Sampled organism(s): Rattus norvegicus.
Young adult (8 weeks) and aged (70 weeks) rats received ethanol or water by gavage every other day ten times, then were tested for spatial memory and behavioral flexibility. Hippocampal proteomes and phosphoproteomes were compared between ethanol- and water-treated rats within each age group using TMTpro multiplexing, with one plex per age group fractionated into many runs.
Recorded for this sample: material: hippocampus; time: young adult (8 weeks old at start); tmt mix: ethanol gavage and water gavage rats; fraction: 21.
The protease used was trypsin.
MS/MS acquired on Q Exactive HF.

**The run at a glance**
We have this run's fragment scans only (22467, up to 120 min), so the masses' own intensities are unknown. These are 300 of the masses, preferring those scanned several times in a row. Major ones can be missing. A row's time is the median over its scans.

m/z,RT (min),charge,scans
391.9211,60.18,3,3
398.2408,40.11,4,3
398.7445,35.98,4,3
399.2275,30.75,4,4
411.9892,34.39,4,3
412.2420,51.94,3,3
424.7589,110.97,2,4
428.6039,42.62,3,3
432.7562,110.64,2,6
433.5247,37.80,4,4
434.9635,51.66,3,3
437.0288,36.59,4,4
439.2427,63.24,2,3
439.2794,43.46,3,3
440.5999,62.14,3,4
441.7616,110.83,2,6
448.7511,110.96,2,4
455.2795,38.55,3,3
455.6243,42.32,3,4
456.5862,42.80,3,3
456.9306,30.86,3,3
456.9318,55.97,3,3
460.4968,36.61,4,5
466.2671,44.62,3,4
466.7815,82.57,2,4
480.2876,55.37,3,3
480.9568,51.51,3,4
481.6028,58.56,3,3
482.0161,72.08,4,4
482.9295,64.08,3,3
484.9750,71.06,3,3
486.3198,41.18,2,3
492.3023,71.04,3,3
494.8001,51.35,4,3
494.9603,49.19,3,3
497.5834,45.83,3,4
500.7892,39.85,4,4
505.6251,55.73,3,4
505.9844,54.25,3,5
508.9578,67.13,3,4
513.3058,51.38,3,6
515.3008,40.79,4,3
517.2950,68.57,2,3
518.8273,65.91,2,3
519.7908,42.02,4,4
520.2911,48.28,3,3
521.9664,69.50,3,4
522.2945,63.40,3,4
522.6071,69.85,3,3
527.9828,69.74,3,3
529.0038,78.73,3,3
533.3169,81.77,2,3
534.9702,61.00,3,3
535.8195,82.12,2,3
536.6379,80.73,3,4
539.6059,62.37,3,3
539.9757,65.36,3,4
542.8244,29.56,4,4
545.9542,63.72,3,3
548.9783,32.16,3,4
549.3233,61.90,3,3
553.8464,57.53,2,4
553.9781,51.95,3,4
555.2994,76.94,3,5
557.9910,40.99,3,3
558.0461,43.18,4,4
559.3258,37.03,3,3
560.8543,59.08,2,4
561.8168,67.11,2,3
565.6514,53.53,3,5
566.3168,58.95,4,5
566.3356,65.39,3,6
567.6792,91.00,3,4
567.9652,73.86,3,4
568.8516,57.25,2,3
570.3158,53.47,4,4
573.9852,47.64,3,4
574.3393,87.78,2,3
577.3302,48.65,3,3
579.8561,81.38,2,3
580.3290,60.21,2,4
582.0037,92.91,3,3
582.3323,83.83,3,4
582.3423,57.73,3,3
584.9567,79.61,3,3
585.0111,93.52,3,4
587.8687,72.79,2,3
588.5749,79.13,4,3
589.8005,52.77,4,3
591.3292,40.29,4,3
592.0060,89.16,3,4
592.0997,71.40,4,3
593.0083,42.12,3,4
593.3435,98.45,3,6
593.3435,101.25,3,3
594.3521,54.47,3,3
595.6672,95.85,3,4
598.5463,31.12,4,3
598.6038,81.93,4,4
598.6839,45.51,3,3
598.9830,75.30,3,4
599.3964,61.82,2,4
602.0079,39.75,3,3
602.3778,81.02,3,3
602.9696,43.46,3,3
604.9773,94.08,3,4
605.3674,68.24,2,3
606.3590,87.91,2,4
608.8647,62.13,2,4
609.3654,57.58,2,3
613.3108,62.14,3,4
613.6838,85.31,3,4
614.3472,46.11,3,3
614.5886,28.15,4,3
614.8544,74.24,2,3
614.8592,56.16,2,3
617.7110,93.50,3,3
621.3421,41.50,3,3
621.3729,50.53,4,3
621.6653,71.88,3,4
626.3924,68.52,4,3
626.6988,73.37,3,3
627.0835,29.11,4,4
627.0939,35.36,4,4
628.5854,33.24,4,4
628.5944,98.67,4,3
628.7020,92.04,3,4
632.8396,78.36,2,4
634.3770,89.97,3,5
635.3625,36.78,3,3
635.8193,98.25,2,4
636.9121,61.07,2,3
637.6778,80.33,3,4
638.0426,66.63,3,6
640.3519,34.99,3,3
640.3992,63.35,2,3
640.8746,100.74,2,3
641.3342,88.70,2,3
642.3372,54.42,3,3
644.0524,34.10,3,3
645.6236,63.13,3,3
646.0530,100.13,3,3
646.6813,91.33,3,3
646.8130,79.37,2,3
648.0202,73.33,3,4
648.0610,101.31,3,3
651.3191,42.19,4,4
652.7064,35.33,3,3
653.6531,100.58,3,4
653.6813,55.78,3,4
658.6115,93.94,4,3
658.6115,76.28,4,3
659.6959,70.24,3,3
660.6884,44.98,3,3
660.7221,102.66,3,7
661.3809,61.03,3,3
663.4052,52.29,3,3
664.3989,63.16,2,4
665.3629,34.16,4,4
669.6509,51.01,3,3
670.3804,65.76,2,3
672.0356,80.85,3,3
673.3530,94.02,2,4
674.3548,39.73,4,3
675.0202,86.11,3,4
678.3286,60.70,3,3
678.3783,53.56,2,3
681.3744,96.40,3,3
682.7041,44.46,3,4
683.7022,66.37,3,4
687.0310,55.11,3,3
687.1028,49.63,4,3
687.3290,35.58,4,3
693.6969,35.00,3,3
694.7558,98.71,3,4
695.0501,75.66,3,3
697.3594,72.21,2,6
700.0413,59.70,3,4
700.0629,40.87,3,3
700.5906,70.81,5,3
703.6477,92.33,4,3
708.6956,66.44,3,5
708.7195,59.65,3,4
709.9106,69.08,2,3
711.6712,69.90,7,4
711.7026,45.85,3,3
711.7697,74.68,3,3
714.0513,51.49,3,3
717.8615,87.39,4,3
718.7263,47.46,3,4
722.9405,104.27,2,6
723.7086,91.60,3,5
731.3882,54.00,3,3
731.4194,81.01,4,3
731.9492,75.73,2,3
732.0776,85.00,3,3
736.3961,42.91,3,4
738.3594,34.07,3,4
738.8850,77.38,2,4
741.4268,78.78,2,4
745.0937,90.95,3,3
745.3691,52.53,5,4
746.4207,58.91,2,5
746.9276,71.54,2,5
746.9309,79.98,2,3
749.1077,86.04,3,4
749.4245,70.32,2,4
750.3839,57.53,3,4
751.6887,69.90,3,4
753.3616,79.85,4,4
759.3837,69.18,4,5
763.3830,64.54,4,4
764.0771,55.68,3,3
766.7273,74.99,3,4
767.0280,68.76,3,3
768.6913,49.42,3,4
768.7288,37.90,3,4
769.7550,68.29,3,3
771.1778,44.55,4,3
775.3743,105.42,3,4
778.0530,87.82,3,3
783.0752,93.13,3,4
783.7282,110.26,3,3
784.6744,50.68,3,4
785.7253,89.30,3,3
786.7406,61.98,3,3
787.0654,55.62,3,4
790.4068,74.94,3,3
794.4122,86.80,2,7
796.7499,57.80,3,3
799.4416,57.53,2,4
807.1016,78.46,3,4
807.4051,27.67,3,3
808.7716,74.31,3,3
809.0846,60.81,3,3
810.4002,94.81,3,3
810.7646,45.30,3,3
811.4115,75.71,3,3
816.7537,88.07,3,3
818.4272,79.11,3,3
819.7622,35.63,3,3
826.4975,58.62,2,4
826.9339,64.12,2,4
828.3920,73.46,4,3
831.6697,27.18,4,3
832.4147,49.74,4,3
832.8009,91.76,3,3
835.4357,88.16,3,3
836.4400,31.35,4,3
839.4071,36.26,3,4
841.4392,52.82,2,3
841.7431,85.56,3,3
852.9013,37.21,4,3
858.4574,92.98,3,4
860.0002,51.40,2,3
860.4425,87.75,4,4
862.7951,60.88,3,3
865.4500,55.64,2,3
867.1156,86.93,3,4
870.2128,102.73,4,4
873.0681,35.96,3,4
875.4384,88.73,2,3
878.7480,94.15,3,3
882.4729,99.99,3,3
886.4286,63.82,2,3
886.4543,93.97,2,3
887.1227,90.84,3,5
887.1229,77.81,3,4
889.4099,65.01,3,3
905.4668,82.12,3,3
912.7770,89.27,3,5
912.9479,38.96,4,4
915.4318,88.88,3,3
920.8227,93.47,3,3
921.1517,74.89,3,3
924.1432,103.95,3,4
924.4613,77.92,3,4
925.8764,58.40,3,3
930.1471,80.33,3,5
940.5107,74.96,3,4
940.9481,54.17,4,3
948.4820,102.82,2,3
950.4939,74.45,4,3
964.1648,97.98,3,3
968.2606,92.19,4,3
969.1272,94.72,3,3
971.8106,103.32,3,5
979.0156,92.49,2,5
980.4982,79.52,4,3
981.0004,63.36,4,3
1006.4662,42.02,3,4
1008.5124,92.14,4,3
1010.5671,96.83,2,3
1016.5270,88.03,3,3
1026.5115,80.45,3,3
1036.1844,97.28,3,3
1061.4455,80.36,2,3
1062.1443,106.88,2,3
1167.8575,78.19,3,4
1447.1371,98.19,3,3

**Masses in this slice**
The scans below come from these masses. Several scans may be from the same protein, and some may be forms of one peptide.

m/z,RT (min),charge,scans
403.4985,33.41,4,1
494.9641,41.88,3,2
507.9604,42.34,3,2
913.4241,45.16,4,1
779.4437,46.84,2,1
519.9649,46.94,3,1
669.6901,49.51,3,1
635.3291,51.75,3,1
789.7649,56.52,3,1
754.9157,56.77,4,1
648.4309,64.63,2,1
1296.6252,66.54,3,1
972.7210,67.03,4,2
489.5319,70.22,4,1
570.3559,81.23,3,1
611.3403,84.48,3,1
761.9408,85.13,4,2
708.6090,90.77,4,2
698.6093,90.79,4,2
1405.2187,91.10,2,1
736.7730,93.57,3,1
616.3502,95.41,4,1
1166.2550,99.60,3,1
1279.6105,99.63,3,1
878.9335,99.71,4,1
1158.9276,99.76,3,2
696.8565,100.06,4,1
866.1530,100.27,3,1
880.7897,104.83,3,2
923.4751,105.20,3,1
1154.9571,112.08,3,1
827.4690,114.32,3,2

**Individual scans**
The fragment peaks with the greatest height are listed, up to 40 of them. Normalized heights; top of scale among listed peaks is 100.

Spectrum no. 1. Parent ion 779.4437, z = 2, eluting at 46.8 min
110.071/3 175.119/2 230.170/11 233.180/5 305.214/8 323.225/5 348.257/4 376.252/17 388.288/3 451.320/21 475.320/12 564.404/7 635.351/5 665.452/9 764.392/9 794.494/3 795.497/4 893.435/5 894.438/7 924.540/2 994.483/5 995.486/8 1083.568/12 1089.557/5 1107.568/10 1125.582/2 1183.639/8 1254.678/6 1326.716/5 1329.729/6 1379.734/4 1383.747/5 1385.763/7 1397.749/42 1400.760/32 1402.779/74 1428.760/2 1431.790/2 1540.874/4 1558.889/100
Fragment assignments:
y1 +K[TMTpro]	451.32
y2 +L	564.40
y3 +T	665.45
y4 +E	794.49
y6 +C[Carbamidomethyl]E	1083.57
b1 +[TMTpro]-A	376.25
b2 +V	475.32
b3 +C[Carbamidomethyl]	635.35
b4 +E	764.39
b5 +E	893.44
b6 +T	994.48
b7 +L	1107.57
b7-H2O	1089.56
a1	348.26
cleaved tag	305.21
Best hit: [TMTpro]-AVC[Carbamidomethyl]EETLK[TMTpro]
Probability: 99%
Other contenders: nothing close
From: Citramalyl-CoA lyase, mitochondrial (Clybl, Q5I0K3)

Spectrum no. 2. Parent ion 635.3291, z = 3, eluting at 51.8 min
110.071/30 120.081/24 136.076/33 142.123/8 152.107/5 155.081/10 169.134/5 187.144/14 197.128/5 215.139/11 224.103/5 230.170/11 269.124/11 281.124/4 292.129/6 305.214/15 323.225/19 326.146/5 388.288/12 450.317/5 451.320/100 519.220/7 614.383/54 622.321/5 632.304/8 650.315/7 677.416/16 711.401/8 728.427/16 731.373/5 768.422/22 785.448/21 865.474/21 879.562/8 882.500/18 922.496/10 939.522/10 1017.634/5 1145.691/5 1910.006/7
Fragment assignments:
y1 +K[TMTpro]	451.32
y2 +Y	614.38
y3 +N	728.43
y4 +G	785.45
y5 +P	882.50
y6 +G	939.52
b2 +LT	215.14
b7	650.32
y3-NH3	711.40
y4-NH3	768.42
y5-NH3	865.47
y6-NH3	922.50
b2-H2O	197.13
b7-H2O	632.30
b8-H2O	731.37
a2	187.14
a7	622.32
int GP	155.08
int PGN	269.12
int SGF	292.13
int GPGN	326.15
F immonium	120.08
Y immonium	136.08
cleaved tag	305.21
Best hit: LTGSSGFVTDGPGNYK[TMTpro]
Probability: 99%
Other contenders: nothing close
From: Attractin (Atrn, Q99J86)

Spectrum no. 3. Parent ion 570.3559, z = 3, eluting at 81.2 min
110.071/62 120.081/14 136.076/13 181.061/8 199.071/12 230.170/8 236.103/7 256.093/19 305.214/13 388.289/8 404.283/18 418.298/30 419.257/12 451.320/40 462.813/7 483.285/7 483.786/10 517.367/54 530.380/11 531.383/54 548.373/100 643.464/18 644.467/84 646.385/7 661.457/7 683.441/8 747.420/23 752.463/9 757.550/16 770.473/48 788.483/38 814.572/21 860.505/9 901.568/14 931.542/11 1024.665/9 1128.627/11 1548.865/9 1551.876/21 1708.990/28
Fragment assignments:
y1 +K[TMTpro]	451.32
y2 +P	548.37
y3 +L	661.46
b1 +[TMTpro]-V	404.28
b2 +L	517.37
b5 +PSS	788.48
b6 +L	901.57
b4-H2O	683.44
b5-H2O	770.47
cleaved tag	305.21
Best hit: [TMTpro]-VLPSSLM[Oxidation]LPK[TMTpro]
Probability: 99%
Other contenders: nothing close
From: Citramalyl-CoA lyase, mitochondrial (Clybl, Q5I0K3)

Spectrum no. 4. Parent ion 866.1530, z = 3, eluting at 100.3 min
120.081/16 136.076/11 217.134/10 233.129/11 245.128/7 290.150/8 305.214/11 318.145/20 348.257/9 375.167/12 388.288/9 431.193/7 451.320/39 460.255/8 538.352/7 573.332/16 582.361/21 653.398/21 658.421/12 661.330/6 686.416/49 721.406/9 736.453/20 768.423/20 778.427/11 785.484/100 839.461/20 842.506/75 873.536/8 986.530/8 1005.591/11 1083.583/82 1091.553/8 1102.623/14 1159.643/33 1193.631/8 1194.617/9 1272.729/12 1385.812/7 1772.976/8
Fragment assignments:
y1 +K[TMTpro]	451.32
y2 +M	582.36
y3 +A	653.40
y4 +D	768.42
y5 +A	839.46
y6 +F	986.53
y7 +P	1083.58
b3 +[TMTpro]-GPN	573.33
b4 +I	686.42
b5 +V	785.48
b6 +G	842.51
b8 +PY	1102.62
b9 +G	1159.64
b10 +I	1272.73
b11 +L	1385.81
y8-H2O	1193.63
y8-NH3	1194.62
a4	658.42
int PF-CO	217.13
int PF	245.13
int GPY	318.15
int GPYG	375.17
int PFAD	431.19
F immonium	120.08
Y immonium	136.08
cleaved tag	305.21
Best hit: [TMTpro]-GPNIVGPYGILQPFADAMK[TMTpro]
Probability: 99%
Other contenders: nothing close
From: NADH-ubiquinone oxidoreductase chain 1 (Mt-nd1, P03889)

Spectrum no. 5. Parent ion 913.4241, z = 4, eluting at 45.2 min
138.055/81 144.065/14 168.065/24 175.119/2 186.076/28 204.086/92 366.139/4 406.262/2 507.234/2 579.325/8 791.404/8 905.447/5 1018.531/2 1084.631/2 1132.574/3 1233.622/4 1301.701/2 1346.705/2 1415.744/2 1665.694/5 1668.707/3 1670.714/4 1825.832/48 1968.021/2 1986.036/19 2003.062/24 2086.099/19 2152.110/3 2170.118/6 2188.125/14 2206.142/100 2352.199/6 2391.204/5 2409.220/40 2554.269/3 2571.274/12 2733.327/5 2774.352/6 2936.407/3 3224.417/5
Fragment assignments:
y1 +R	175.12
y4 +LQY	579.33
y6 +PD	791.40
y7 +N	905.45
y8 +L	1018.53
y9 +N	1132.57
y10 +T	1233.62
y11 +L	1346.71
b1 +[TMTpro]-T	406.26
oxonium HexNAc fragment	138.06
oxonium HexNAc fragment	144.07
oxonium HexNAc-2H2O	168.07
oxonium HexNAc-H2O	186.08
oxonium HexNAc	204.09
oxonium HexHexNAc	366.14
Y0	2003.06
Y1	2206.14
Y1+Fuc	2352.20
Y2	2409.22
Y3	2571.27
Y4	2733.33
precursor^2	1825.83
Best hit: [TMTpro]-THN[Glycan:HexNAc5Hex3Fuc1]LTNLNPDLQYR
Probability: 90%
Other contenders: nothing close
From: Neural cell adhesion molecule L1 (L1cam, Q05695)

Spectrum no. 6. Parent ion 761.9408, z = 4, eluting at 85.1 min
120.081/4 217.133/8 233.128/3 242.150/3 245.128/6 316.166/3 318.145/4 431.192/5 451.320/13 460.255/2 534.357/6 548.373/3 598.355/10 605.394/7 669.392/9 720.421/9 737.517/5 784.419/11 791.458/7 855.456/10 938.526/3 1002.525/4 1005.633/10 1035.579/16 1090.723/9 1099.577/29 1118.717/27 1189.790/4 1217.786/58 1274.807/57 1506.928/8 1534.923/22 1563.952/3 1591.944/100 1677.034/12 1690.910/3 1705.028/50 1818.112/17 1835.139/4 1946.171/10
Fragment assignments:
y1 +K[TMTpro]	451.32
y2 +M[Oxidation]	598.36
y3 +A	669.39
y4 +D	784.42
y5 +A	855.46
y6 +F	1002.53
y7 +P	1099.58
b1 +[TMTpro]-K[TMTpro]	737.52
b4 +GPN	1005.63
b5 +I	1118.72
b6 +V	1217.79
b7 +G	1274.81
b9 +PY	1534.92
b10 +G	1591.94
b11 +I	1705.03
b12 +L	1818.11
b13 +Q	1946.17
y2-CH4SO	534.36
y3-CH4SO	605.39
y4-CH4SO	720.42
y5-CH4SO	791.46
y6-CH4SO	938.53
y7-CH4SO	1035.58
a5	1090.72
a6	1189.79
a9	1506.93
a10	1563.95
a11	1677.03
int PF-CO	217.13
int LQ	242.15
int PF	245.13
int PFA	316.17
int GPY	318.15
int PFAD	431.19
F immonium	120.08
Best hit: [TMTpro]-K[TMTpro]GPNIVGPYGILQPFADAM[Oxidation]K[TMTpro]
Probability: 99%
Other contenders: nothing close
From: NADH-ubiquinone oxidoreductase chain 1 (Mt-nd1, P03889)

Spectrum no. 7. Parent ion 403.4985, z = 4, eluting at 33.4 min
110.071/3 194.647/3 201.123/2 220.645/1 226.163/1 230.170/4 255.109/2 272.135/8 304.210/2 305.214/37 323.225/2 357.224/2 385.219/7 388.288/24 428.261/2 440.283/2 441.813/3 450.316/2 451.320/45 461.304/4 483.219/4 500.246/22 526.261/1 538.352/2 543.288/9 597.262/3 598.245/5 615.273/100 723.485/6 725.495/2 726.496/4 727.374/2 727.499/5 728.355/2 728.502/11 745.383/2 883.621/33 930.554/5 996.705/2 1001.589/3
Fragment assignments:
y1 +K[TMTpro]	451.32
y1^2	226.16
y2 +K[TMTpro]	883.62
y3 +L	996.71
b2 +RD	272.14
b3 +L	385.22
b4 +D	500.25
b5 +D	615.27
b6 +L	728.36
b2-NH3	255.11
b4-NH3	483.22
b5-H2O	597.26
b5-NH3	598.25
a3	357.22
cleaved tag	305.21
Best hit: RDLDDLK[TMTpro]K[TMTpro]
Probability: 99%
Other contenders: nothing close
From: Sodium/potassium-transporting ATPase subunit alpha-3 (Atp1a3, P06687)

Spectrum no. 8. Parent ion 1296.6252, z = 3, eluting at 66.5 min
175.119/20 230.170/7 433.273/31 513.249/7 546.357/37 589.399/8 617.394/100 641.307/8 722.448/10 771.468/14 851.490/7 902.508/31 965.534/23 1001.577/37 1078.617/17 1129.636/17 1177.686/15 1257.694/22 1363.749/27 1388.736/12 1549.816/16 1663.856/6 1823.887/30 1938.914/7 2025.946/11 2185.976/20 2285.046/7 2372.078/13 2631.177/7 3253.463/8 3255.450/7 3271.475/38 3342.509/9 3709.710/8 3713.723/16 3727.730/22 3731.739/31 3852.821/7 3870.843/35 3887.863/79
Fragment assignments:
y1 +R	175.12
y3 +K[TMTpro]D	722.45
y4 +E	851.49
y5 +N	965.53
y6 +I	1078.62
y7 +V	1177.69
y9 +GE	1363.75
y11 +GE	1549.82
y12 +N	1663.86
y13 +C[Carbamidomethyl]	1823.89
y14 +D	1938.91
y15 +S	2025.95
y16 +C[Carbamidomethyl]	2185.98
y17 +V	2285.05
y18 +S	2372.08
y20 +MQ	2631.18
y26	3271.48
y27 +A	3342.51
b1 +[TMTpro]-Q	433.27
b2 +L	546.36
b3 +A	617.39
b5 +PG	771.47
b6 +M	902.51
b7 +V	1001.58
b8 +Q	1129.64
b9 +Q	1257.69
b10 +M	1388.74
b28	3713.72
y26-H2O	3253.46
a3	589.40
precursor	3887.86
int PGMVQ	513.25
int PGMVQQ	641.31
Best hit: [TMTpro]-QLAPGMVQQMQSVC[Carbamidomethyl]SDC[Carbamidomethyl]NGEGEVINEK[TMTpro]DR
Probability: 99%
Other contenders: nothing close
From: DnaJ homolog subfamily A member 2 (Dnaja2, O35824)

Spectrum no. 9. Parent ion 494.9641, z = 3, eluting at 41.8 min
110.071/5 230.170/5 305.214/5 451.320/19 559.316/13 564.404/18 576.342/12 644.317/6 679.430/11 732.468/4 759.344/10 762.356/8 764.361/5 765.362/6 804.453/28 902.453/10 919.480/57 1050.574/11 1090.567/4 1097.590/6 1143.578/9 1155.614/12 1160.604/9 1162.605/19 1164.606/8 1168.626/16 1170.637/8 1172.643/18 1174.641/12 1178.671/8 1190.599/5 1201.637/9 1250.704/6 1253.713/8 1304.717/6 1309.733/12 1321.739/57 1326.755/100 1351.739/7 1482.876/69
Fragment assignments:
y1 +K[TMTpro]	451.32
y2 +L	564.40
y3 +D	679.43
b2 +[TMTpro]-RD	576.34
b4 +LD	804.45
b5 +D	919.48
b2-NH3	559.32
b5-NH3	902.45
precursor	1482.88
cleaved tag	305.21
Best hit: [TMTpro]-RDLDDLK[TMTpro]
Probability: 99%
Other contenders: nothing close
From: Sodium/potassium-transporting ATPase subunit alpha-3 (Atp1a3, P06687)

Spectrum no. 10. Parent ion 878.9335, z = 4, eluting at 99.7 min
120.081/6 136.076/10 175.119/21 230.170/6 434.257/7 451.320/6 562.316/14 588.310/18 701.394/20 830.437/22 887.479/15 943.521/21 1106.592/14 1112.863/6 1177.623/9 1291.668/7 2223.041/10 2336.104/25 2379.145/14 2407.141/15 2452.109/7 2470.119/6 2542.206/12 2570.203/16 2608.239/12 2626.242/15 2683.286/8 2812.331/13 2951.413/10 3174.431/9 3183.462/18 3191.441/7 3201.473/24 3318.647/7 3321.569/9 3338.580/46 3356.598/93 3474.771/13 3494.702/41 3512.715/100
Fragment assignments:
y1 +R	175.12
y6	588.31
y7 +L	701.39
y8 +E	830.44
y9 +L	943.52
y10 +Y	1106.59
y11 +A	1177.62
y12 +N	1291.67
y20	2626.24
y23 +PLD	2951.41
b1 +[TMTpro]-E	434.26
b2 +Q	562.32
b5 +PLD	887.48
b14	2336.10
b15 +A	2407.14
b16 +Y	2570.20
b17 +L	2683.29
b18 +E	2812.33
b24	3338.58
y20-H2O	2608.24
b24-NH3	3321.57
a15	2379.15
a16	2542.21
precursor	3512.72
F immonium	120.08
Y immonium	136.08
Best hit: [TMTpro]-EQPLDEEMK[TMTpro]EAFQNAYLELGGLGER plus a calcium ion in place of two protons (+37.947 Da), site not determined
Probability: 40%
Other contenders: nothing close
From: Sodium/potassium-transporting ATPase subunit alpha-3 (Atp1a3, P06687), if the peptide is right

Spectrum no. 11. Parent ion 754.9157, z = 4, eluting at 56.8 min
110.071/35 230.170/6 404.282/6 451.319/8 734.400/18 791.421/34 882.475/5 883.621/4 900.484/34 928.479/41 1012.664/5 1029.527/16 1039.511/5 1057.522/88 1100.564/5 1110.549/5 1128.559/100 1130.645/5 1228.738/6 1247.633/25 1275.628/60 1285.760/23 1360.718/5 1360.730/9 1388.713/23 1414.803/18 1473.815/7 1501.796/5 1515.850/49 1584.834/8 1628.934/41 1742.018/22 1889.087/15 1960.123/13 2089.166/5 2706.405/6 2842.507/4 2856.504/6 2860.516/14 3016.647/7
Fragment assignments:
y1 +K[TMTpro]	451.32
y2 +K[TMTpro]	883.62
y3 +E	1012.66
y5 +SE	1228.74
y6 +G	1285.76
y7 +E	1414.80
y8 +T	1515.85
y9 +L	1628.93
y10 +L	1742.02
y11 +F	1889.09
y12 +A	1960.12
y13 +E	2089.17
b1 +[TMTpro]-V	404.28
b5	734.40
b6 +G	791.42
b7 +H	928.48
b8 +E	1057.52
b9 +A	1128.56
b10 +F	1275.63
b11 +L	1388.71
b12 +L	1501.80
b8-H2O	1039.51
b9-H2O	1110.55
b13-H2O	1584.83
a7	900.48
a8	1029.53
a9	1100.56
a10	1247.63
a11	1360.72
precursor	3016.65
H immonium	110.07
Best hit: [TMTpro]-VGGTDGHEAFLLTEGSEEK[TMTpro]K[TMTpro]
Probability: 99%
Other contenders: nothing close
From: Mitofusin-2 (Mfn2, Q8R500)

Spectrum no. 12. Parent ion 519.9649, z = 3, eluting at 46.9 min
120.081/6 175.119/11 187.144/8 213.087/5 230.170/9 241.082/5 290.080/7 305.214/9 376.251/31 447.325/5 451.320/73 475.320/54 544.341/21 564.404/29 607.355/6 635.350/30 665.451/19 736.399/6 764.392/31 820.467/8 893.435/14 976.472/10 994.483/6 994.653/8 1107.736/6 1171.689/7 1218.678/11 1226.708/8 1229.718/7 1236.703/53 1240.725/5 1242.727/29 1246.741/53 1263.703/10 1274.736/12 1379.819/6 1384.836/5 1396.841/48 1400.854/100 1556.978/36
The same neutral mass as scan 1, at another charge and at about the same time. Shared peaks include that scan's b2, b3, b4, b5, b6, y1, y2 and y3.
Fragment assignments:
y1 +K[TMTpro]	451.32
y2 +L	564.40
y3 +T	665.45
b1 +[TMTpro]-A	376.25
b2 +V	475.32
b3 +C[Carbamidomethyl]	635.35
b4 +E	764.39
b5 +E	893.44
b6 +T	994.48
b6-H2O	976.47
a2	447.33
a3	607.36
a4	736.40
cleaved tag	305.21
Best hit: [TMTpro]-AVC[Carbamidomethyl]EETLK[TMTpro]
Probability: 99%
Other contenders: nothing close
From: Citramalyl-CoA lyase, mitochondrial (Clybl, Q5I0K3)

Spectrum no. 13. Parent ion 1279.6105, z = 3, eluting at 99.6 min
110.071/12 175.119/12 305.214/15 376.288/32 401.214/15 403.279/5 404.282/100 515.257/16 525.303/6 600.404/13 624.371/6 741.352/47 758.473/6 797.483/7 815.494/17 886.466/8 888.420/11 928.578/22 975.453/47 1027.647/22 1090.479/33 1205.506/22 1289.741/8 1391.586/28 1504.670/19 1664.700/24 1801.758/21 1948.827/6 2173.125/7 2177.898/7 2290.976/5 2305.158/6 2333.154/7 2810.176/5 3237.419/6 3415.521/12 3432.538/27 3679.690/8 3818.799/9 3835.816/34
Fragment assignments:
y1 +R	175.12
y3 +PE	401.21
y4 +N	515.26
y6 +PE	741.35
y7 +F	888.42
y8 +S	975.45
y9 +D	1090.48
y10 +D	1205.51
y11 +W	1391.59
y12 +L	1504.67
y13 +C[Carbamidomethyl]	1664.70
y14 +H	1801.76
y15 +F	1948.83
y17 +ND	2177.90
y18 +L	2290.98
y22	2810.18
y27	3237.42
b1 +[TMTpro]-V	404.28
b3 +PV	600.40
b5 +GT	758.47
b6 +G	815.49
b7 +L	928.58
b8 +V	1027.65
b10 +FD	1289.74
b17	2173.13
b18 +C[Carbamidomethyl]	2333.15
y29-H2O	3415.52
b6-H2O	797.48
a1	376.29
a18	2305.16
int PVGTGL	525.30
H immonium	110.07
cleaved tag	305.21
Best hit: [TMTpro]-VPVGTGLVFDEQLNDFHC[Carbamidomethyl]LWDDSFPENPER
Probability: 99%
Other contenders: nothing close
From: Protein deacetylase HDAC6 (Hdac6, A0A8I6GM68)

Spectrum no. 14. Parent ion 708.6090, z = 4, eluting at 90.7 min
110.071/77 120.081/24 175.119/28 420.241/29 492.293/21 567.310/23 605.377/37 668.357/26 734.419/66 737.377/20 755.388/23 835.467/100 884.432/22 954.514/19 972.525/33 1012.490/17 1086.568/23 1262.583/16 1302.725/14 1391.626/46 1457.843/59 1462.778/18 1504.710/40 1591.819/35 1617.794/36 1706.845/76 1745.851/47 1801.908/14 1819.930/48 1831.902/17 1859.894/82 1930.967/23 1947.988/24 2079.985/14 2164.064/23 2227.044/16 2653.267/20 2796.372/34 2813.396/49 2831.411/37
Fragment assignments:
y1 +R	175.12
y4 +VFA	492.29
y5 +I	605.38
y6 +E	734.42
y7 +T	835.47
y8 +H	972.53
y9 +N	1086.57
y13	1591.82
y14 +D	1706.85
y15 +I	1819.93
y16 +Q	1947.99
y18 +SE	2164.06
b1 +[TMTpro]-D	420.24
b2 +F	567.31
b3 +T	668.36
b4 +S	755.39
b5 +E	884.43
b6 +Q	1012.49
b9 +IDE[Cation:Na]	1391.63
b10 +I	1504.71
b11 +L	1617.79
b12 +Q	1745.85
b13 +N	1859.89
b16 +HTE	2227.04
y8-H2O	954.51
y15-H2O	1801.91
y16-NH3	1930.97
b4-H2O	737.38
b15-H2O	2079.99
a13	1831.90
precursor	2831.41
H immonium	110.07
F immonium	120.08
Best hit: [TMTpro]-DFTSEQIDEILQNHTEIVFAR plus a sodium ion in place of a proton (+21.982 Da), site not determined
Probability: 90%
Other contenders: nothing close
From: Sodium/potassium-transporting ATPase subunit alpha-3 (Atp1a3, P06687)

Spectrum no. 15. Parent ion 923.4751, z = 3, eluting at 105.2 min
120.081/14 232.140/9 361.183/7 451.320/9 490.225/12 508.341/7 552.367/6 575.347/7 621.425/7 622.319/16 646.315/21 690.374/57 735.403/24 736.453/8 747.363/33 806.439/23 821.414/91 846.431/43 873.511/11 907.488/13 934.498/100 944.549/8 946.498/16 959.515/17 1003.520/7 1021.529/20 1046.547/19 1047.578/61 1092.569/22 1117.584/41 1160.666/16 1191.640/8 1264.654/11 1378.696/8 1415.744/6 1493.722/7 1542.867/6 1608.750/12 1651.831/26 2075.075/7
Fragment assignments:
y2 +GR	232.14
y3 +E	361.18
y4 +E	490.23
y6 +GV	646.32
y7 +T	747.36
y8 +V	846.43
y9 +I	959.52
y10 +S	1046.55
y11 +A	1117.58
y12 +F	1264.65
y13 +N	1378.70
y14 +D	1493.72
y15 +D	1608.75
b3 +[TMTpro]-QAA	575.35
b4 +D	690.37
b5 +M	821.41
b6 +I	934.50
b7 +L	1047.58
b8 +L	1160.67
b12	1651.83
F immonium	120.08
Best hit: [TMTpro]-QAADMILLDDNFASIVTGVEEGR
Probability: 99%
Other contenders: nothing close
From: Sodium/potassium-transporting ATPase subunit alpha-3 (Atp1a3, P06687) (or a close relative)

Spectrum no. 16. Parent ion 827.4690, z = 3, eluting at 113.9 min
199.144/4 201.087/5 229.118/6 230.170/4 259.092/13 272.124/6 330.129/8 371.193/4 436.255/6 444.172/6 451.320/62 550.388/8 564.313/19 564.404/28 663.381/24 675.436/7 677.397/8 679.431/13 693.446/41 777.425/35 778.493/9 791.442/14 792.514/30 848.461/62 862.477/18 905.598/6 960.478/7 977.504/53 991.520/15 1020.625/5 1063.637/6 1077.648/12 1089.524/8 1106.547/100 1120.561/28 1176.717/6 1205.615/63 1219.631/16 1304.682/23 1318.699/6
Fragment assignments:
y1 +K[TMTpro]	451.32
y2 +I	564.40
y3 +E	693.45
y4 +V	792.51
y5 +L	905.60
y6 +D	1020.63
y7 +G	1077.65
y8 +V	1176.72
b1 +[TMTpro]-M	436.26
b2 +Q	564.31
b3 +V	663.38
b4 +N	777.43
b5 +A	848.46
b6 +E	977.50
b7 +E	1106.55
b8 +V	1205.62
b9 +V	1304.68
y3-H2O	675.44
b6-NH3	960.48
b7-NH3	1089.52
int VV	199.14
int AE	201.09
int EV	229.12
int EE	259.09
int VGD	272.12
int AEE	330.13
int VVGD	371.19
int NAEE	444.17
Best hit: [TMTpro]-MQVNAEEVVVGDLVEIK[TMTpro]
Probability: 99%
Other contenders: nothing close
From: Sodium/potassium-transporting ATPase subunit alpha-3 (Atp1a3, P06687)

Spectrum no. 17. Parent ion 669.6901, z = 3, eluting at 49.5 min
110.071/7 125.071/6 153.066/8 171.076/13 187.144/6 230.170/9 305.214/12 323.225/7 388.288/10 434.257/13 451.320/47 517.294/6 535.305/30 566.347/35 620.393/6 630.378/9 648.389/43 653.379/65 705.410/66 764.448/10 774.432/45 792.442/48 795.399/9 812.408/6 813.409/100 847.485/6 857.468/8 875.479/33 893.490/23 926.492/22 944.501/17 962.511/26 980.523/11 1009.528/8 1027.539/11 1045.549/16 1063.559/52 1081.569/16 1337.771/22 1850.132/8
Fragment assignments:
y1 +K[TMTpro]	451.32
y2 +D	566.35
y3 +S	653.38
y4 +C[Carbamidomethyl]	813.41
y5 +I	926.49
y6 +T	1027.54
b1 +[TMTpro]-E	434.26
b2 +T	535.31
b3 +L	648.39
b4 +G	705.41
b5 +S	792.44
b6 +T	893.49
b7 +S	980.52
b8 +T	1081.57
y4-H2O	795.40
y6-H2O	1009.53
b2-H2O	517.29
b3-H2O	630.38
b5-H2O	774.43
b6-H2O	875.48
b7-H2O	962.51
b8-H2O	1063.56
a3	620.39
a5	764.45
cleaved tag	305.21
Best hit: [TMTpro]-ETLGSTSTIC[Carbamidomethyl]SDK[TMTpro]
Probability: 99%
Other contenders: nothing close
From: Sodium/potassium-transporting ATPase subunit alpha-3 (Atp1a3, P06687) (or a close relative)

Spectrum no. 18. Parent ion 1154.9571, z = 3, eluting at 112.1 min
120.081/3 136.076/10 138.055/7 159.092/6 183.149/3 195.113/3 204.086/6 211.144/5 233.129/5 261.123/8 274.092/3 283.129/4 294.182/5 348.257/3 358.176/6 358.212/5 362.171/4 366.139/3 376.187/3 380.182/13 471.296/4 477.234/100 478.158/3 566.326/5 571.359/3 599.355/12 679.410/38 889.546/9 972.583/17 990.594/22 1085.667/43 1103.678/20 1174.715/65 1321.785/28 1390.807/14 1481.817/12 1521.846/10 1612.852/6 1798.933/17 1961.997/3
Fragment assignments:
y2 +YT	283.13
y3 +P	380.18
y4 +P	477.23
b2 +[TMTpro]-NF	566.33
b3 +L	679.41
b5 +PL	889.55
b6 +T	990.59
b7 +L	1103.68
b8 +A	1174.72
b9 +F	1321.79
b10 +C[Carbamidomethyl]	1481.82
b11 +M	1612.85
b12 +W	1798.93
b13 +Y	1962.00
y3-H2O	362.17
b6-H2O	972.58
b7-H2O	1085.67
int LP-CO	183.15
int PP	195.11
int LP	211.14
int PY-CO	233.13
int PY	261.12
int PPY	358.18
int FLP	358.21
int FLPL	471.30
int C[Carbamidomethyl]MW	478.16
int PIFLAG	599.36
F immonium	120.08
Y immonium	136.08
W immonium	159.09
Best hit: [TMTpro]-NFLPLTLAFC[Carbamidomethyl]MWYISLPIFLAGIPPYT
Probability: 99%
Other contenders: nothing close
From: NADH-ubiquinone oxidoreductase chain 1 (Mt-nd1, P03889)

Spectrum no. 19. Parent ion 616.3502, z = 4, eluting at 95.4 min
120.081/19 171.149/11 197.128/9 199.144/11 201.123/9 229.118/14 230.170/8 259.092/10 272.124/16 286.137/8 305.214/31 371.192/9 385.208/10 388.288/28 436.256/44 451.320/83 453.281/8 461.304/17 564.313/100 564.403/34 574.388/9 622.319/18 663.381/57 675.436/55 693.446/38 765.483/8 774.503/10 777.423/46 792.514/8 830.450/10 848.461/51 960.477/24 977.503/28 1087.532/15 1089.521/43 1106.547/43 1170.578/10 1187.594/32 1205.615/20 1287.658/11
Compared with scan 16, the neutral mass is about 18.01 Da lighter. The peaks in common include that scan's b5, b6, b7, b8, y1, y2, y3 and y4.
Fragment assignments:
y1 +K[TMTpro]	451.32
y2 +I	564.40
y3 +E	693.45
y4 +V	792.51
b1 +[TMTpro]-M	436.26
b2 +Q	564.31
b3 +V	663.38
b4 +N	777.42
b5 +A	848.46
b6 +E	977.50
b7 +E	1106.55
b8 +V	1205.62
y3-H2O	675.44
y4-H2O	774.50
b5-H2O	830.45
b6-NH3	960.48
b7-NH3	1089.52
b8-H2O	1187.59
b9-NH3	1287.66
int VV-CO	171.15
int VV	199.14
int EV-CO	201.12
int EV	229.12
int EE	259.09
cleaved tag	305.21
Best hit: [TMTpro]-MQVNAEEVVVGD[Dehydrated]LVEIK[TMTpro]
Probability: 75%
Other contenders: nothing close
From: Sodium/potassium-transporting ATPase subunit alpha-3 (Atp1a3, P06687), if the peptide is right

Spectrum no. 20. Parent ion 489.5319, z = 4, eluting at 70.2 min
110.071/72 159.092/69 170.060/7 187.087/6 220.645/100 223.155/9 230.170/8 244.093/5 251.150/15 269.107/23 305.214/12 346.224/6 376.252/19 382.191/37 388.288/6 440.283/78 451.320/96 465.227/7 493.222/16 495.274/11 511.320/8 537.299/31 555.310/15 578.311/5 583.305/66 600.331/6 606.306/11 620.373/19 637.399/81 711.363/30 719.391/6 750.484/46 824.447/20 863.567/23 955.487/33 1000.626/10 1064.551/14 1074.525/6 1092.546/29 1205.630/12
Fragment assignments:
y1 +K[TMTpro]	451.32
y2 +W	637.40
y3 +L	750.48
y4 +L	863.57
y5 +H	1000.63
b2 +[TMTpro]-YD	583.31
b3 +Q	711.36
b4 +L	824.45
b5 +M	955.49
b6 +H	1092.55
b7 +L	1205.63
y2-NH3	620.37
a1	440.28
a2	555.31
a6	1064.55
int HL-CO	223.16
int DQ	244.09
int HL	251.15
int MH	269.11
int LMH	382.19
int LMHL	495.27
H immonium	110.07
W immonium	159.09
cleaved tag	305.21
Best hit: [TMTpro]-YDQLMHLLWK[TMTpro]
Probability: 99%
Other contenders: nothing close
From: NADH-ubiquinone oxidoreductase chain 1 (Mt-nd1, P03889)

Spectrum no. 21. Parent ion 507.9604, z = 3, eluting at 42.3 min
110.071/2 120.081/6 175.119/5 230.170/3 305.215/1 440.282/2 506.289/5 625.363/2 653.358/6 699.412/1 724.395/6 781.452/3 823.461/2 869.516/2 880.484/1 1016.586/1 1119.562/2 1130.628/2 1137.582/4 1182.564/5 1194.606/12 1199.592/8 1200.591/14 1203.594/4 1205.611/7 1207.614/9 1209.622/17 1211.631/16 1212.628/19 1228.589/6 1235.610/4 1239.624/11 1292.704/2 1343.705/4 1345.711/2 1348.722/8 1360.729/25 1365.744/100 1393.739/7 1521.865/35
Fragment assignments: nothing assigned
Best hit: no peptide assigned

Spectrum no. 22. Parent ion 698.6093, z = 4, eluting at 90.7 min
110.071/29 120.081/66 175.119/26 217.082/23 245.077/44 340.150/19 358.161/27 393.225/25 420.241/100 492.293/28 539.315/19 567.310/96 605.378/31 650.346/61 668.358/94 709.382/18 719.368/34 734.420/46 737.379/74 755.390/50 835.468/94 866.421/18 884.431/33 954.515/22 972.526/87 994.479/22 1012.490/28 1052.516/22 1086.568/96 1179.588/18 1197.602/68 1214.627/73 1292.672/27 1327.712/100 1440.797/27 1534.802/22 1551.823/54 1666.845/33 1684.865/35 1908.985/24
Fragment assignments: nothing assigned
Best hit: no peptide assigned

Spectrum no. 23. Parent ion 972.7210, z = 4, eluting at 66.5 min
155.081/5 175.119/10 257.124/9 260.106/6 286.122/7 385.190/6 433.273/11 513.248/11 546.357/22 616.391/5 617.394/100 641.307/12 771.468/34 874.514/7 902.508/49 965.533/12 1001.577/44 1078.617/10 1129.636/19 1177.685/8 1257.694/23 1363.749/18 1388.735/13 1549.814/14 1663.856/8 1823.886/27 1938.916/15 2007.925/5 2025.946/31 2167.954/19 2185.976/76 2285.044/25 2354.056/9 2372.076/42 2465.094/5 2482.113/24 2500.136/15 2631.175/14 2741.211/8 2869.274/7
Same neutral mass as scan 8, in a different charge state and at about the same time. Shared peaks include scan 8's y12, y13, y14, y15, y16, y17, y18 and y20.
Fragment assignments:
y1 +R	175.12
y5	965.53
y6 +I	1078.62
y7 +V	1177.69
y9 +GE	1363.75
y11 +GE	1549.81
y12 +N	1663.86
y13 +C[Carbamidomethyl]	1823.89
y14 +D	1938.92
y15 +S	2025.95
y16 +C[Carbamidomethyl]	2185.98
y17 +V	2285.04
y18 +S	2372.08
y19 +Q	2500.14
y20 +M	2631.18
b1 +[TMTpro]-Q	433.27
b2 +L	546.36
b3 +A	617.39
b5 +PG	771.47
b6 +M	902.51
b7 +V	1001.58
b8 +Q	1129.64
b9 +Q	1257.69
b10 +M	1388.74
y15-H2O	2007.93
y16-H2O	2167.95
y18-H2O	2354.06
y19-H2O	2482.11
y21-H2O	2741.21
y22-H2O	2869.27
a6	874.51
int PG	155.08
int QQ	257.12
int QM	260.11
int PGM	286.12
int PGMV	385.19
int PGMVQ	513.25
int PGMVQQ	641.31
Best hit: [TMTpro]-QLAPGMVQQMQSVC[Carbamidomethyl]SDC[Carbamidomethyl]NGEGEVINEK[TMTpro]DR
Probability: 99%
Other contenders: nothing close
From: DnaJ homolog subfamily A member 2 (Dnaja2, O35824)

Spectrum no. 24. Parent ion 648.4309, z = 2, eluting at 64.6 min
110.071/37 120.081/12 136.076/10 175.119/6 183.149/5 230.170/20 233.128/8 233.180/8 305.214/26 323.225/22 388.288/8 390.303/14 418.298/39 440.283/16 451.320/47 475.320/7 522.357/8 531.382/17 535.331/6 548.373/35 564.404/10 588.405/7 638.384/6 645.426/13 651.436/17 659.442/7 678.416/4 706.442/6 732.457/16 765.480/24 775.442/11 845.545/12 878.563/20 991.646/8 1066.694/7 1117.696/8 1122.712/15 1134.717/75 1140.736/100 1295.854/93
Fragment assignments:
y1 +K[TMTpro]	451.32
y2 +I	564.40
y3 +S	651.44
y5 +GG	765.48
y6 +I	878.56
b1 +[TMTpro]-L	418.30
b2 +I	531.38
b3 +G	588.41
b4 +G	645.43
b5 +S	732.46
b6 +I	845.55
a1	390.30
precursor	1295.85
cleaved tag	305.21
Best hit: [TMTpro]-LIGGSIK[TMTpro]
Probability: 99%
Other contenders: nothing close
From: Attractin (Atrn, Q99J86)

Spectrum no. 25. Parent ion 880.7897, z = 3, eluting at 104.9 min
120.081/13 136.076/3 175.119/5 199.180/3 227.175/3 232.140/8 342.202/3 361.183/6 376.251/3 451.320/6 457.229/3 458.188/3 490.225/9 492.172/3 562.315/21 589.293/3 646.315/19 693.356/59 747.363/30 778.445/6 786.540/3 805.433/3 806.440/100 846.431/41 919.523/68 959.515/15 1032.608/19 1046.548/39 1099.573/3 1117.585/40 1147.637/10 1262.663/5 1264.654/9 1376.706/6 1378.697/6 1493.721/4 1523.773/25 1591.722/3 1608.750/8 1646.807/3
Compared with scan 15, the neutral mass is about 128.06 Da lighter. Recurring here: that scan's y8, y9, y10, y11, y12, y13, y14 and y15. Moved by the same mass: scan 15's b4 to 562.32 (b3 here), b5 to 693.36 (b4 here), b6 to 806.44 (b5 here), b7 to 919.52 (b6 here), b8 to 1032.61 (b7 here).
Fragment assignments:
y1 +R	175.12
y2 +G	232.14
y3 +E	361.18
y4 +E	490.23
y5 +V	589.29
y6 +G	646.32
y7 +T	747.36
y8 +V	846.43
y9 +I	959.52
y10 +S	1046.55
y11 +A	1117.59
y12 +F	1264.65
y13 +N	1378.70
y14 +D	1493.72
y15 +D	1608.75
b1 +[TMTpro]-A	376.25
b3 +AD	562.32
b4 +M	693.36
b5 +I	806.44
b6 +L	919.52
b7 +L	1032.61
b8 +D	1147.64
b9 +D	1262.66
b10 +N	1376.71
b11 +F	1523.77
y11-H2O	1099.57
y15-NH3	1591.72
a5	778.45
int IL-CO	199.18
int IL	227.18
int LLD	342.20
int LLDD	457.23
int LDDN	458.19
int DDNF	492.17
F immonium	120.08
Best hit: [TMTpro]-AADMILLDDNFASIVTGVEEGR
Probability: 99%
Other contenders: nothing close
From: Sodium/potassium-transporting ATPase subunit alpha-3 (Atp1a3, P06687) (or a close relative)

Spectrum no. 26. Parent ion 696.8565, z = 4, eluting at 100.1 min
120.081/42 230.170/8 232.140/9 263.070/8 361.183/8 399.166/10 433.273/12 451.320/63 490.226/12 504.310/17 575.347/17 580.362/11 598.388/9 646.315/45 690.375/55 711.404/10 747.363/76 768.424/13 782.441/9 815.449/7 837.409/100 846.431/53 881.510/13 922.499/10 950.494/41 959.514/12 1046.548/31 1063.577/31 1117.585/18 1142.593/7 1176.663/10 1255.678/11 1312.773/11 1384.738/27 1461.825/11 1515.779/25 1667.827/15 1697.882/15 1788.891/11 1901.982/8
Against scan 15, this peptide measures about 15.99 Da heavier. Shared peaks include scan 15's y3, y4, y6, y7, y8, y9, y10 and y11. Moved by the same mass: that scan's b5 to 837.41, b6 to 950.49, b7 to 1063.58, b8 to 1176.66, b12 to 1667.83.
Fragment assignments:
y2 +GR	232.14
y3 +E	361.18
y4 +E	490.23
y6 +GV	646.32
y7 +T	747.36
y8 +V	846.43
y9 +I	959.51
y10 +S	1046.55
y11 +A	1117.59
b1 +[TMTpro]-Q	433.27
b2 +A	504.31
b3 +A	575.35
b4 +D	690.38
b5 +M[Oxidation]	837.41
b6 +I	950.49
b7 +L	1063.58
b8 +L	1176.66
b12	1667.83
a6	922.50
int DM[Oxidation]	263.07
F immonium	120.08
Best hit: [TMTpro]-QAADM[Oxidation]ILLDDNFASIVTGVEEGR
Probability: 99%
Other contenders: nothing close
From: Sodium/potassium-transporting ATPase subunit alpha-3 (Atp1a3, P06687) (or a close relative)

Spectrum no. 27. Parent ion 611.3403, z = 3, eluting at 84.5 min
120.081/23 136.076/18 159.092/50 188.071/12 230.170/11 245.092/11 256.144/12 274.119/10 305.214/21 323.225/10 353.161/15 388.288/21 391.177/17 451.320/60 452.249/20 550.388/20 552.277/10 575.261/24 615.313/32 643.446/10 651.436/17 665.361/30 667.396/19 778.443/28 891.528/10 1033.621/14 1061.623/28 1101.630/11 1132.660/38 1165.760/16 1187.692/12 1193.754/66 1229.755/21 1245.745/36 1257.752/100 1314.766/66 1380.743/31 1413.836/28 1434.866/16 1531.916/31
Fragment assignments:
y2 +WW	391.18
y4 +PS	575.26
b1 +[TMTpro]-M[Oxidation]	452.25
b2 +Y	615.31
b5 +PLK[TMTpro]	1257.75
b5-CH4SO	1193.75
a5	1229.76
int PLK[TMTpro]	643.45
Y immonium	136.08
W immonium	159.09
cleaved tag	305.21
Best hit: [TMTpro]-M[Oxidation]YPLK[TMTpro]PSWW
Probability: 98%
Other contenders: nothing close
From: Sodium/potassium-transporting ATPase subunit alpha-3 (Atp1a3, P06687)

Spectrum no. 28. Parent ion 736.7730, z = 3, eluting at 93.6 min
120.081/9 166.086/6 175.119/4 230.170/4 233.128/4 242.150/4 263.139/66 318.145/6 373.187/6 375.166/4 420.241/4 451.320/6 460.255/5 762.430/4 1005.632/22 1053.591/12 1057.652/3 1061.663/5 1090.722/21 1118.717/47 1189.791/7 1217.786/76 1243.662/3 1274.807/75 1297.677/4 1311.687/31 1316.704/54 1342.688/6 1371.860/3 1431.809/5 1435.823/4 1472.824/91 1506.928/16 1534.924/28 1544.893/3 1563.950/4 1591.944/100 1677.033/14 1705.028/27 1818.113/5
Against scan 6, this peptide measures about 836.44 Da lighter. The peaks in common include that scan's b4, b5, b6, b7, b9, b10, b11 and b12. Shifted by that mass: scan 6's y6 to 166.09 (y1 here), y7 to 263.14 (y2 here).
Fragment assignments:
y1 +F	166.09
y2 +P	263.14
b4	1005.63
b5 +I	1118.72
b6 +V	1217.79
b7 +G	1274.81
b8 +P	1371.86
b9 +Y	1534.92
b10 +G	1591.94
b11 +I	1705.03
b12 +L	1818.11
y3-H2O	373.19
a5	1090.72
a6	1189.79
a9	1506.93
a10	1563.95
a11	1677.03
int LQ	242.15
int GPY	318.15
int GPYG	375.17
F immonium	120.08
Best hit: [TMTpro]-K[TMTpro]GPNIVGPYGILQPF
Probability: 99%
Other contenders: nothing close
From: NADH-ubiquinone oxidoreductase chain 1 (Mt-nd1, P03889)

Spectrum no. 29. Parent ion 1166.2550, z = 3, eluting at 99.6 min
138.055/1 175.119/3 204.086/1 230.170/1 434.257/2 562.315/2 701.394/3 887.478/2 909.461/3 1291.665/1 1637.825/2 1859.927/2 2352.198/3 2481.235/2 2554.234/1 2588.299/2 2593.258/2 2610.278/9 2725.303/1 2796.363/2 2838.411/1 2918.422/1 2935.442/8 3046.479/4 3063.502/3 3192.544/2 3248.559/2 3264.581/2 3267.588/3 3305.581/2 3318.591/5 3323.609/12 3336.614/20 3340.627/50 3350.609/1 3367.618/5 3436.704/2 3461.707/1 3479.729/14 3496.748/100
Fragment assignments:
y1 +R	175.12
y7	701.39
y12	1291.67
y15 +AFQ	1637.83
y18 +MK[TMTpro]E[Cation:Na]	2352.20
y19 +E	2481.24
y20 +E	2610.28
y21 +D	2725.30
y22 +L	2838.41
y23 +P	2935.44
y24 +Q	3063.50
b1 +[TMTpro]-E	434.26
b2 +Q	562.32
b5 +PLD	887.48
b10	1859.93
b16	2554.23
b18 +LE	2796.36
y20-NH3	2593.26
y23-NH3	2918.42
y24-NH3	3046.48
precursor	3496.75
Best hit: [TMTpro]-EQPLDEEMK[TMTpro]EAFQNAYLELGGLGER + a sodium ion in place of a proton (+21.982 Da) (site open)
Probability: 90%
Other contenders: nothing close
From: Sodium/potassium-transporting ATPase subunit alpha-3 (Atp1a3, P06687)

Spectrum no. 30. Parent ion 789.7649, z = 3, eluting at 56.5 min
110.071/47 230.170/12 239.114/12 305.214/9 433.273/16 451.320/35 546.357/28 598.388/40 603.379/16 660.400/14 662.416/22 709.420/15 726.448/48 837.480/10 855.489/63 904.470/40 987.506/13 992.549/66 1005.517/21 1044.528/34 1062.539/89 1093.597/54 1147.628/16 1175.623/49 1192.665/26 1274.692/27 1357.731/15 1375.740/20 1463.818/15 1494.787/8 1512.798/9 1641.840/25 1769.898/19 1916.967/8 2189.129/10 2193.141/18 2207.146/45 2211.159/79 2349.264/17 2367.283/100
Fragment assignments:
y1 +K[TMTpro]	451.32
y2 +F	598.39
y3 +Q	726.45
y4 +E	855.49
y5 +H	992.55
y6 +T	1093.60
y7 +V	1192.67
y10 +TGI	1463.82
b2 +[TMTpro]-GA	433.27
b3 +L	546.36
b4 +G	603.38
b5 +G	660.40
b7 +ED	904.47
b8 +T	1005.52
b9 +G	1062.54
b10 +I	1175.62
b11 +V	1274.69
b12 +T	1375.74
b13 +H	1512.80
b14 +E	1641.84
b15 +Q	1769.90
b16 +F	1916.97
y3-NH3	709.42
y4-H2O	837.48
b8-H2O	987.51
b9-H2O	1044.53
b12-H2O	1357.73
b13-H2O	1494.79
a10	1147.63
precursor	2367.28
int TH	239.11
H immonium	110.07
cleaved tag	305.21
Best hit: [TMTpro]-GALGGEDTGIVTHEQFK[TMTpro]
Probability: 99%
Other contenders: nothing close
From: non-specific serine/threonine protein kinase (Pak6, A0ABK0LCF1)

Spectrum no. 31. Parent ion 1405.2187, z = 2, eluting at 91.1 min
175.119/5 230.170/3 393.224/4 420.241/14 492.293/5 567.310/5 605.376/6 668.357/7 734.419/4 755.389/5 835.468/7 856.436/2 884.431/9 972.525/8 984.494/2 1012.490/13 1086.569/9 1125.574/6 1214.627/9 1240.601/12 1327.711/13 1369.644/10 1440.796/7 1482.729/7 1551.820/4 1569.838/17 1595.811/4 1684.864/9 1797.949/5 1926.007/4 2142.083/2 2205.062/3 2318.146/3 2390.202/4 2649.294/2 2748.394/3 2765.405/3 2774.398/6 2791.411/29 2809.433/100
Against scan 14, this peptide measures about 21.98 Da lighter. Recurring here: scan 14's b6, y1, y4, y5, y6, y7, y8 and y9. Shifted by that mass: that scan's b9 to 1369.64, b10 to 1482.73, b11 to 1595.81, b16 to 2205.06, y13 to 1569.84.
Fragment assignments:
y1 +R	175.12
y3 +FA	393.22
y4 +V	492.29
y5 +I	605.38
y6 +E	734.42
y7 +T	835.47
y8 +H	972.53
y9 +N	1086.57
y10 +Q	1214.63
y11 +L	1327.71
y12 +I	1440.80
y13 +E	1569.84
y14 +D	1684.86
y15 +I	1797.95
y16 +Q	1926.01
y18 +SE	2142.08
y20 +FT	2390.20
b1 +[TMTpro]-D	420.24
b2 +F	567.31
b3 +T	668.36
b4 +S	755.39
b5 +E	884.43
b6 +Q	1012.49
b7 +I	1125.57
b8 +D	1240.60
b9 +E	1369.64
b10 +I	1482.73
b11 +L	1595.81
b16	2205.06
b17 +I	2318.15
y13-H2O	1551.82
a5	856.44
a6	984.49
precursor	2809.43
Best hit: [TMTpro]-DFTSEQIDEILQNHTEIVFAR
Probability: 99%
Other contenders: nothing close
From: Sodium/potassium-transporting ATPase subunit alpha-3 (Atp1a3, P06687)

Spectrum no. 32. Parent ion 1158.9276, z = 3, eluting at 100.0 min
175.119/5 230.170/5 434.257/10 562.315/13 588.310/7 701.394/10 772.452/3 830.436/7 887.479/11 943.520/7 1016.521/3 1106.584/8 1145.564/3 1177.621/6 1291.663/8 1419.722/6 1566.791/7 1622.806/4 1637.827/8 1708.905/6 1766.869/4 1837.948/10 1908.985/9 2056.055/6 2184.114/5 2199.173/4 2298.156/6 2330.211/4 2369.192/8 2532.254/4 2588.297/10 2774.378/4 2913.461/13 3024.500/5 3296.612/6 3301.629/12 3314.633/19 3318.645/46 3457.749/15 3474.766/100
Compared with scan 29, the neutral mass is about 21.98 Da lighter. Shared peaks include that scan's b1, b2, b5, y1, y7, y12 and y15. Shifted by that mass: that scan's b10 to 1837.95, b16 to 2532.25, b18 to 2774.38, y18 to 2330.21, y20 to 2588.30.
Fragment assignments:
y1 +R	175.12
y6	588.31
y7 +L	701.39
y8 +E	830.44
y9 +L	943.52
y10 +Y	1106.58
y11 +A	1177.62
y12 +N	1291.66
y13 +Q	1419.72
y14 +F	1566.79
y15 +A	1637.83
y16 +E	1766.87
y17 +K[TMTpro]	2199.17
y18 +M	2330.21
y20 +EE	2588.30
y23 +PLD	2913.46
b1 +[TMTpro]-E	434.26
b2 +Q	562.32
b4 +PL	772.45
b5 +D	887.48
b6 +E	1016.52
b7 +E	1145.56
b9 +MK[TMTpro]	1708.91
b10 +E	1837.95
b11 +A	1908.99
b12 +F	2056.06
b13 +Q	2184.11
b14 +N	2298.16
b15 +A	2369.19
b16 +Y	2532.25
b18 +LE	2774.38
y24-NH3	3024.50
precursor	3474.77
Best hit: [TMTpro]-EQPLDEEMK[TMTpro]EAFQNAYLELGGLGER
Probability: 99%
Other contenders: nothing close
From: Sodium/potassium-transporting ATPase subunit alpha-3 (Atp1a3, P06687)

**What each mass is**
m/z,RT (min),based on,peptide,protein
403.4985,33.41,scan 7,RDLDDLK[TMTpro]K[TMTpro],Atp1a3
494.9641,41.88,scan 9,[TMTpro]-RDLDDLK[TMTpro],Atp1a3
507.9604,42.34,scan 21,not assigned,-
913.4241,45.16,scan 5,[TMTpro]-THN[Glycan:HexNAc5Hex3Fuc1]LTNLNPDLQYR,L1cam
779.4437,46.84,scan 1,[TMTpro]-AVC[Carbamidomethyl]EETLK[TMTpro],Clybl
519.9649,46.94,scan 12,[TMTpro]-AVC[Carbamidomethyl]EETLK[TMTpro],Clybl
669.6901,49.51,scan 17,[TMTpro]-ETLGSTSTIC[Carbamidomethyl]SDK[TMTpro],Atp1a3 (or a close relative)
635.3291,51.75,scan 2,LTGSSGFVTDGPGNYK[TMTpro],Atrn
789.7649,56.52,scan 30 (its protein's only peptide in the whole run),[TMTpro]-GALGGEDTGIVTHEQFK[TMTpro],Pak6 (rests on one peptide)
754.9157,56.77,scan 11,[TMTpro]-VGGTDGHEAFLLTEGSEEK[TMTpro]K[TMTpro],Mfn2
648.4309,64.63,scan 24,[TMTpro]-LIGGSIK[TMTpro],Atrn
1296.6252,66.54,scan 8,[TMTpro]-QLAPGMVQQMQSVC[Carbamidomethyl]SDC[Carbamidomethyl]NGEGEVINEK[TMTpro]DR,Dnaja2
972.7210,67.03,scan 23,[TMTpro]-QLAPGMVQQMQSVC[Carbamidomethyl]SDC[Carbamidomethyl]NGEGEVINEK[TMTpro]DR,Dnaja2
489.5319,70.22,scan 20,[TMTpro]-YDQLMHLLWK[TMTpro],Mt-nd1
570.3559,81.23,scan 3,[TMTpro]-VLPSSLM[Oxidation]LPK[TMTpro],Clybl
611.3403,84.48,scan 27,[TMTpro]-M[Oxidation]YPLK[TMTpro]PSWW,Atp1a3
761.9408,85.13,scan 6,[TMTpro]-K[TMTpro]GPNIVGPYGILQPFADAM[Oxidation]K[TMTpro],Mt-nd1
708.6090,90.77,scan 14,[TMTpro]-DFTSEQIDEILQNHTEIVFAR with a sodium ion in place of a proton (+21.982 Da); the site is not settled,Atp1a3
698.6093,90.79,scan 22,not assigned,-
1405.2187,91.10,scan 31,[TMTpro]-DFTSEQIDEILQNHTEIVFAR,Atp1a3
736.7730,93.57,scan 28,[TMTpro]-K[TMTpro]GPNIVGPYGILQPF,Mt-nd1
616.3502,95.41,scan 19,[TMTpro]-MQVNAEEVVVGD[Dehydrated]LVEIK[TMTpro] (uncertain),"Atp1a3, if the peptide is right"
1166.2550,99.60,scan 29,[TMTpro]-EQPLDEEMK[TMTpro]EAFQNAYLELGGLGER + a sodium ion in place of a proton (+21.982 Da) (site open),Atp1a3
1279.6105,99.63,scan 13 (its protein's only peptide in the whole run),[TMTpro]-VPVGTGLVFDEQLNDFHC[Carbamidomethyl]LWDDSFPENPER,Hdac6 (rests on one peptide)
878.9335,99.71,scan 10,"[TMTpro]-EQPLDEEMK[TMTpro]EAFQNAYLELGGLGER, carrying a calcium ion in place of two protons (+37.947 Da) at an undetermined site (only a guess)","Atp1a3, if the peptide is right"
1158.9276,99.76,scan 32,[TMTpro]-EQPLDEEMK[TMTpro]EAFQNAYLELGGLGER,Atp1a3
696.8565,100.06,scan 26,[TMTpro]-QAADM[Oxidation]ILLDDNFASIVTGVEEGR,Atp1a3 (or a close relative)
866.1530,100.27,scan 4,[TMTpro]-GPNIVGPYGILQPFADAMK[TMTpro],Mt-nd1
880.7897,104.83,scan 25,[TMTpro]-AADMILLDDNFASIVTGVEEGR,Atp1a3 (or a close relative)
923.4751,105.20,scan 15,[TMTpro]-QAADMILLDDNFASIVTGVEEGR,Atp1a3 (or a close relative)
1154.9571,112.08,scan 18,[TMTpro]-NFLPLTLAFC[Carbamidomethyl]MWYISLPIFLAGIPPYT,Mt-nd1
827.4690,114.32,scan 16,[TMTpro]-MQVNAEEVVVGDLVEIK[TMTpro],Atp1a3

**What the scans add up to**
- Scans 1, 3 and 12: 2 peptides of Citramalyl-CoA lyase, mitochondrial (Clybl, Q5I0K3). These scans cover residues 126-135 and 179-186 of its 338 residues.
- Scans 2 and 24: 2 peptides of Attractin (Atrn, Q99J86). These scans cover residues 141-156 and 1347-1353 of its 1432 residues.
- Scans 4, 6, 18, 20 and 28: 5 peptides of NADH-ubiquinone oxidoreductase chain 1 (Mt-nd1, P03889). These scans cover residues 35-54 and 282-318 of its 318 residues.
- Scans 7, 9, 14, 15, 16, 17, 25, 26, 27, 29, 31 and 32: 9 peptides of Sodium/potassium-transporting ATPase subunit alpha-3 (Atp1a3, P06687). These scans cover residues 20-27, 168-184, 355-367, 517-541, 662-682, 734-756 and 970-978 of its 1013 residues. 3 of the peptides could also come from a close relative. Scans 10 and 19 may belong here too.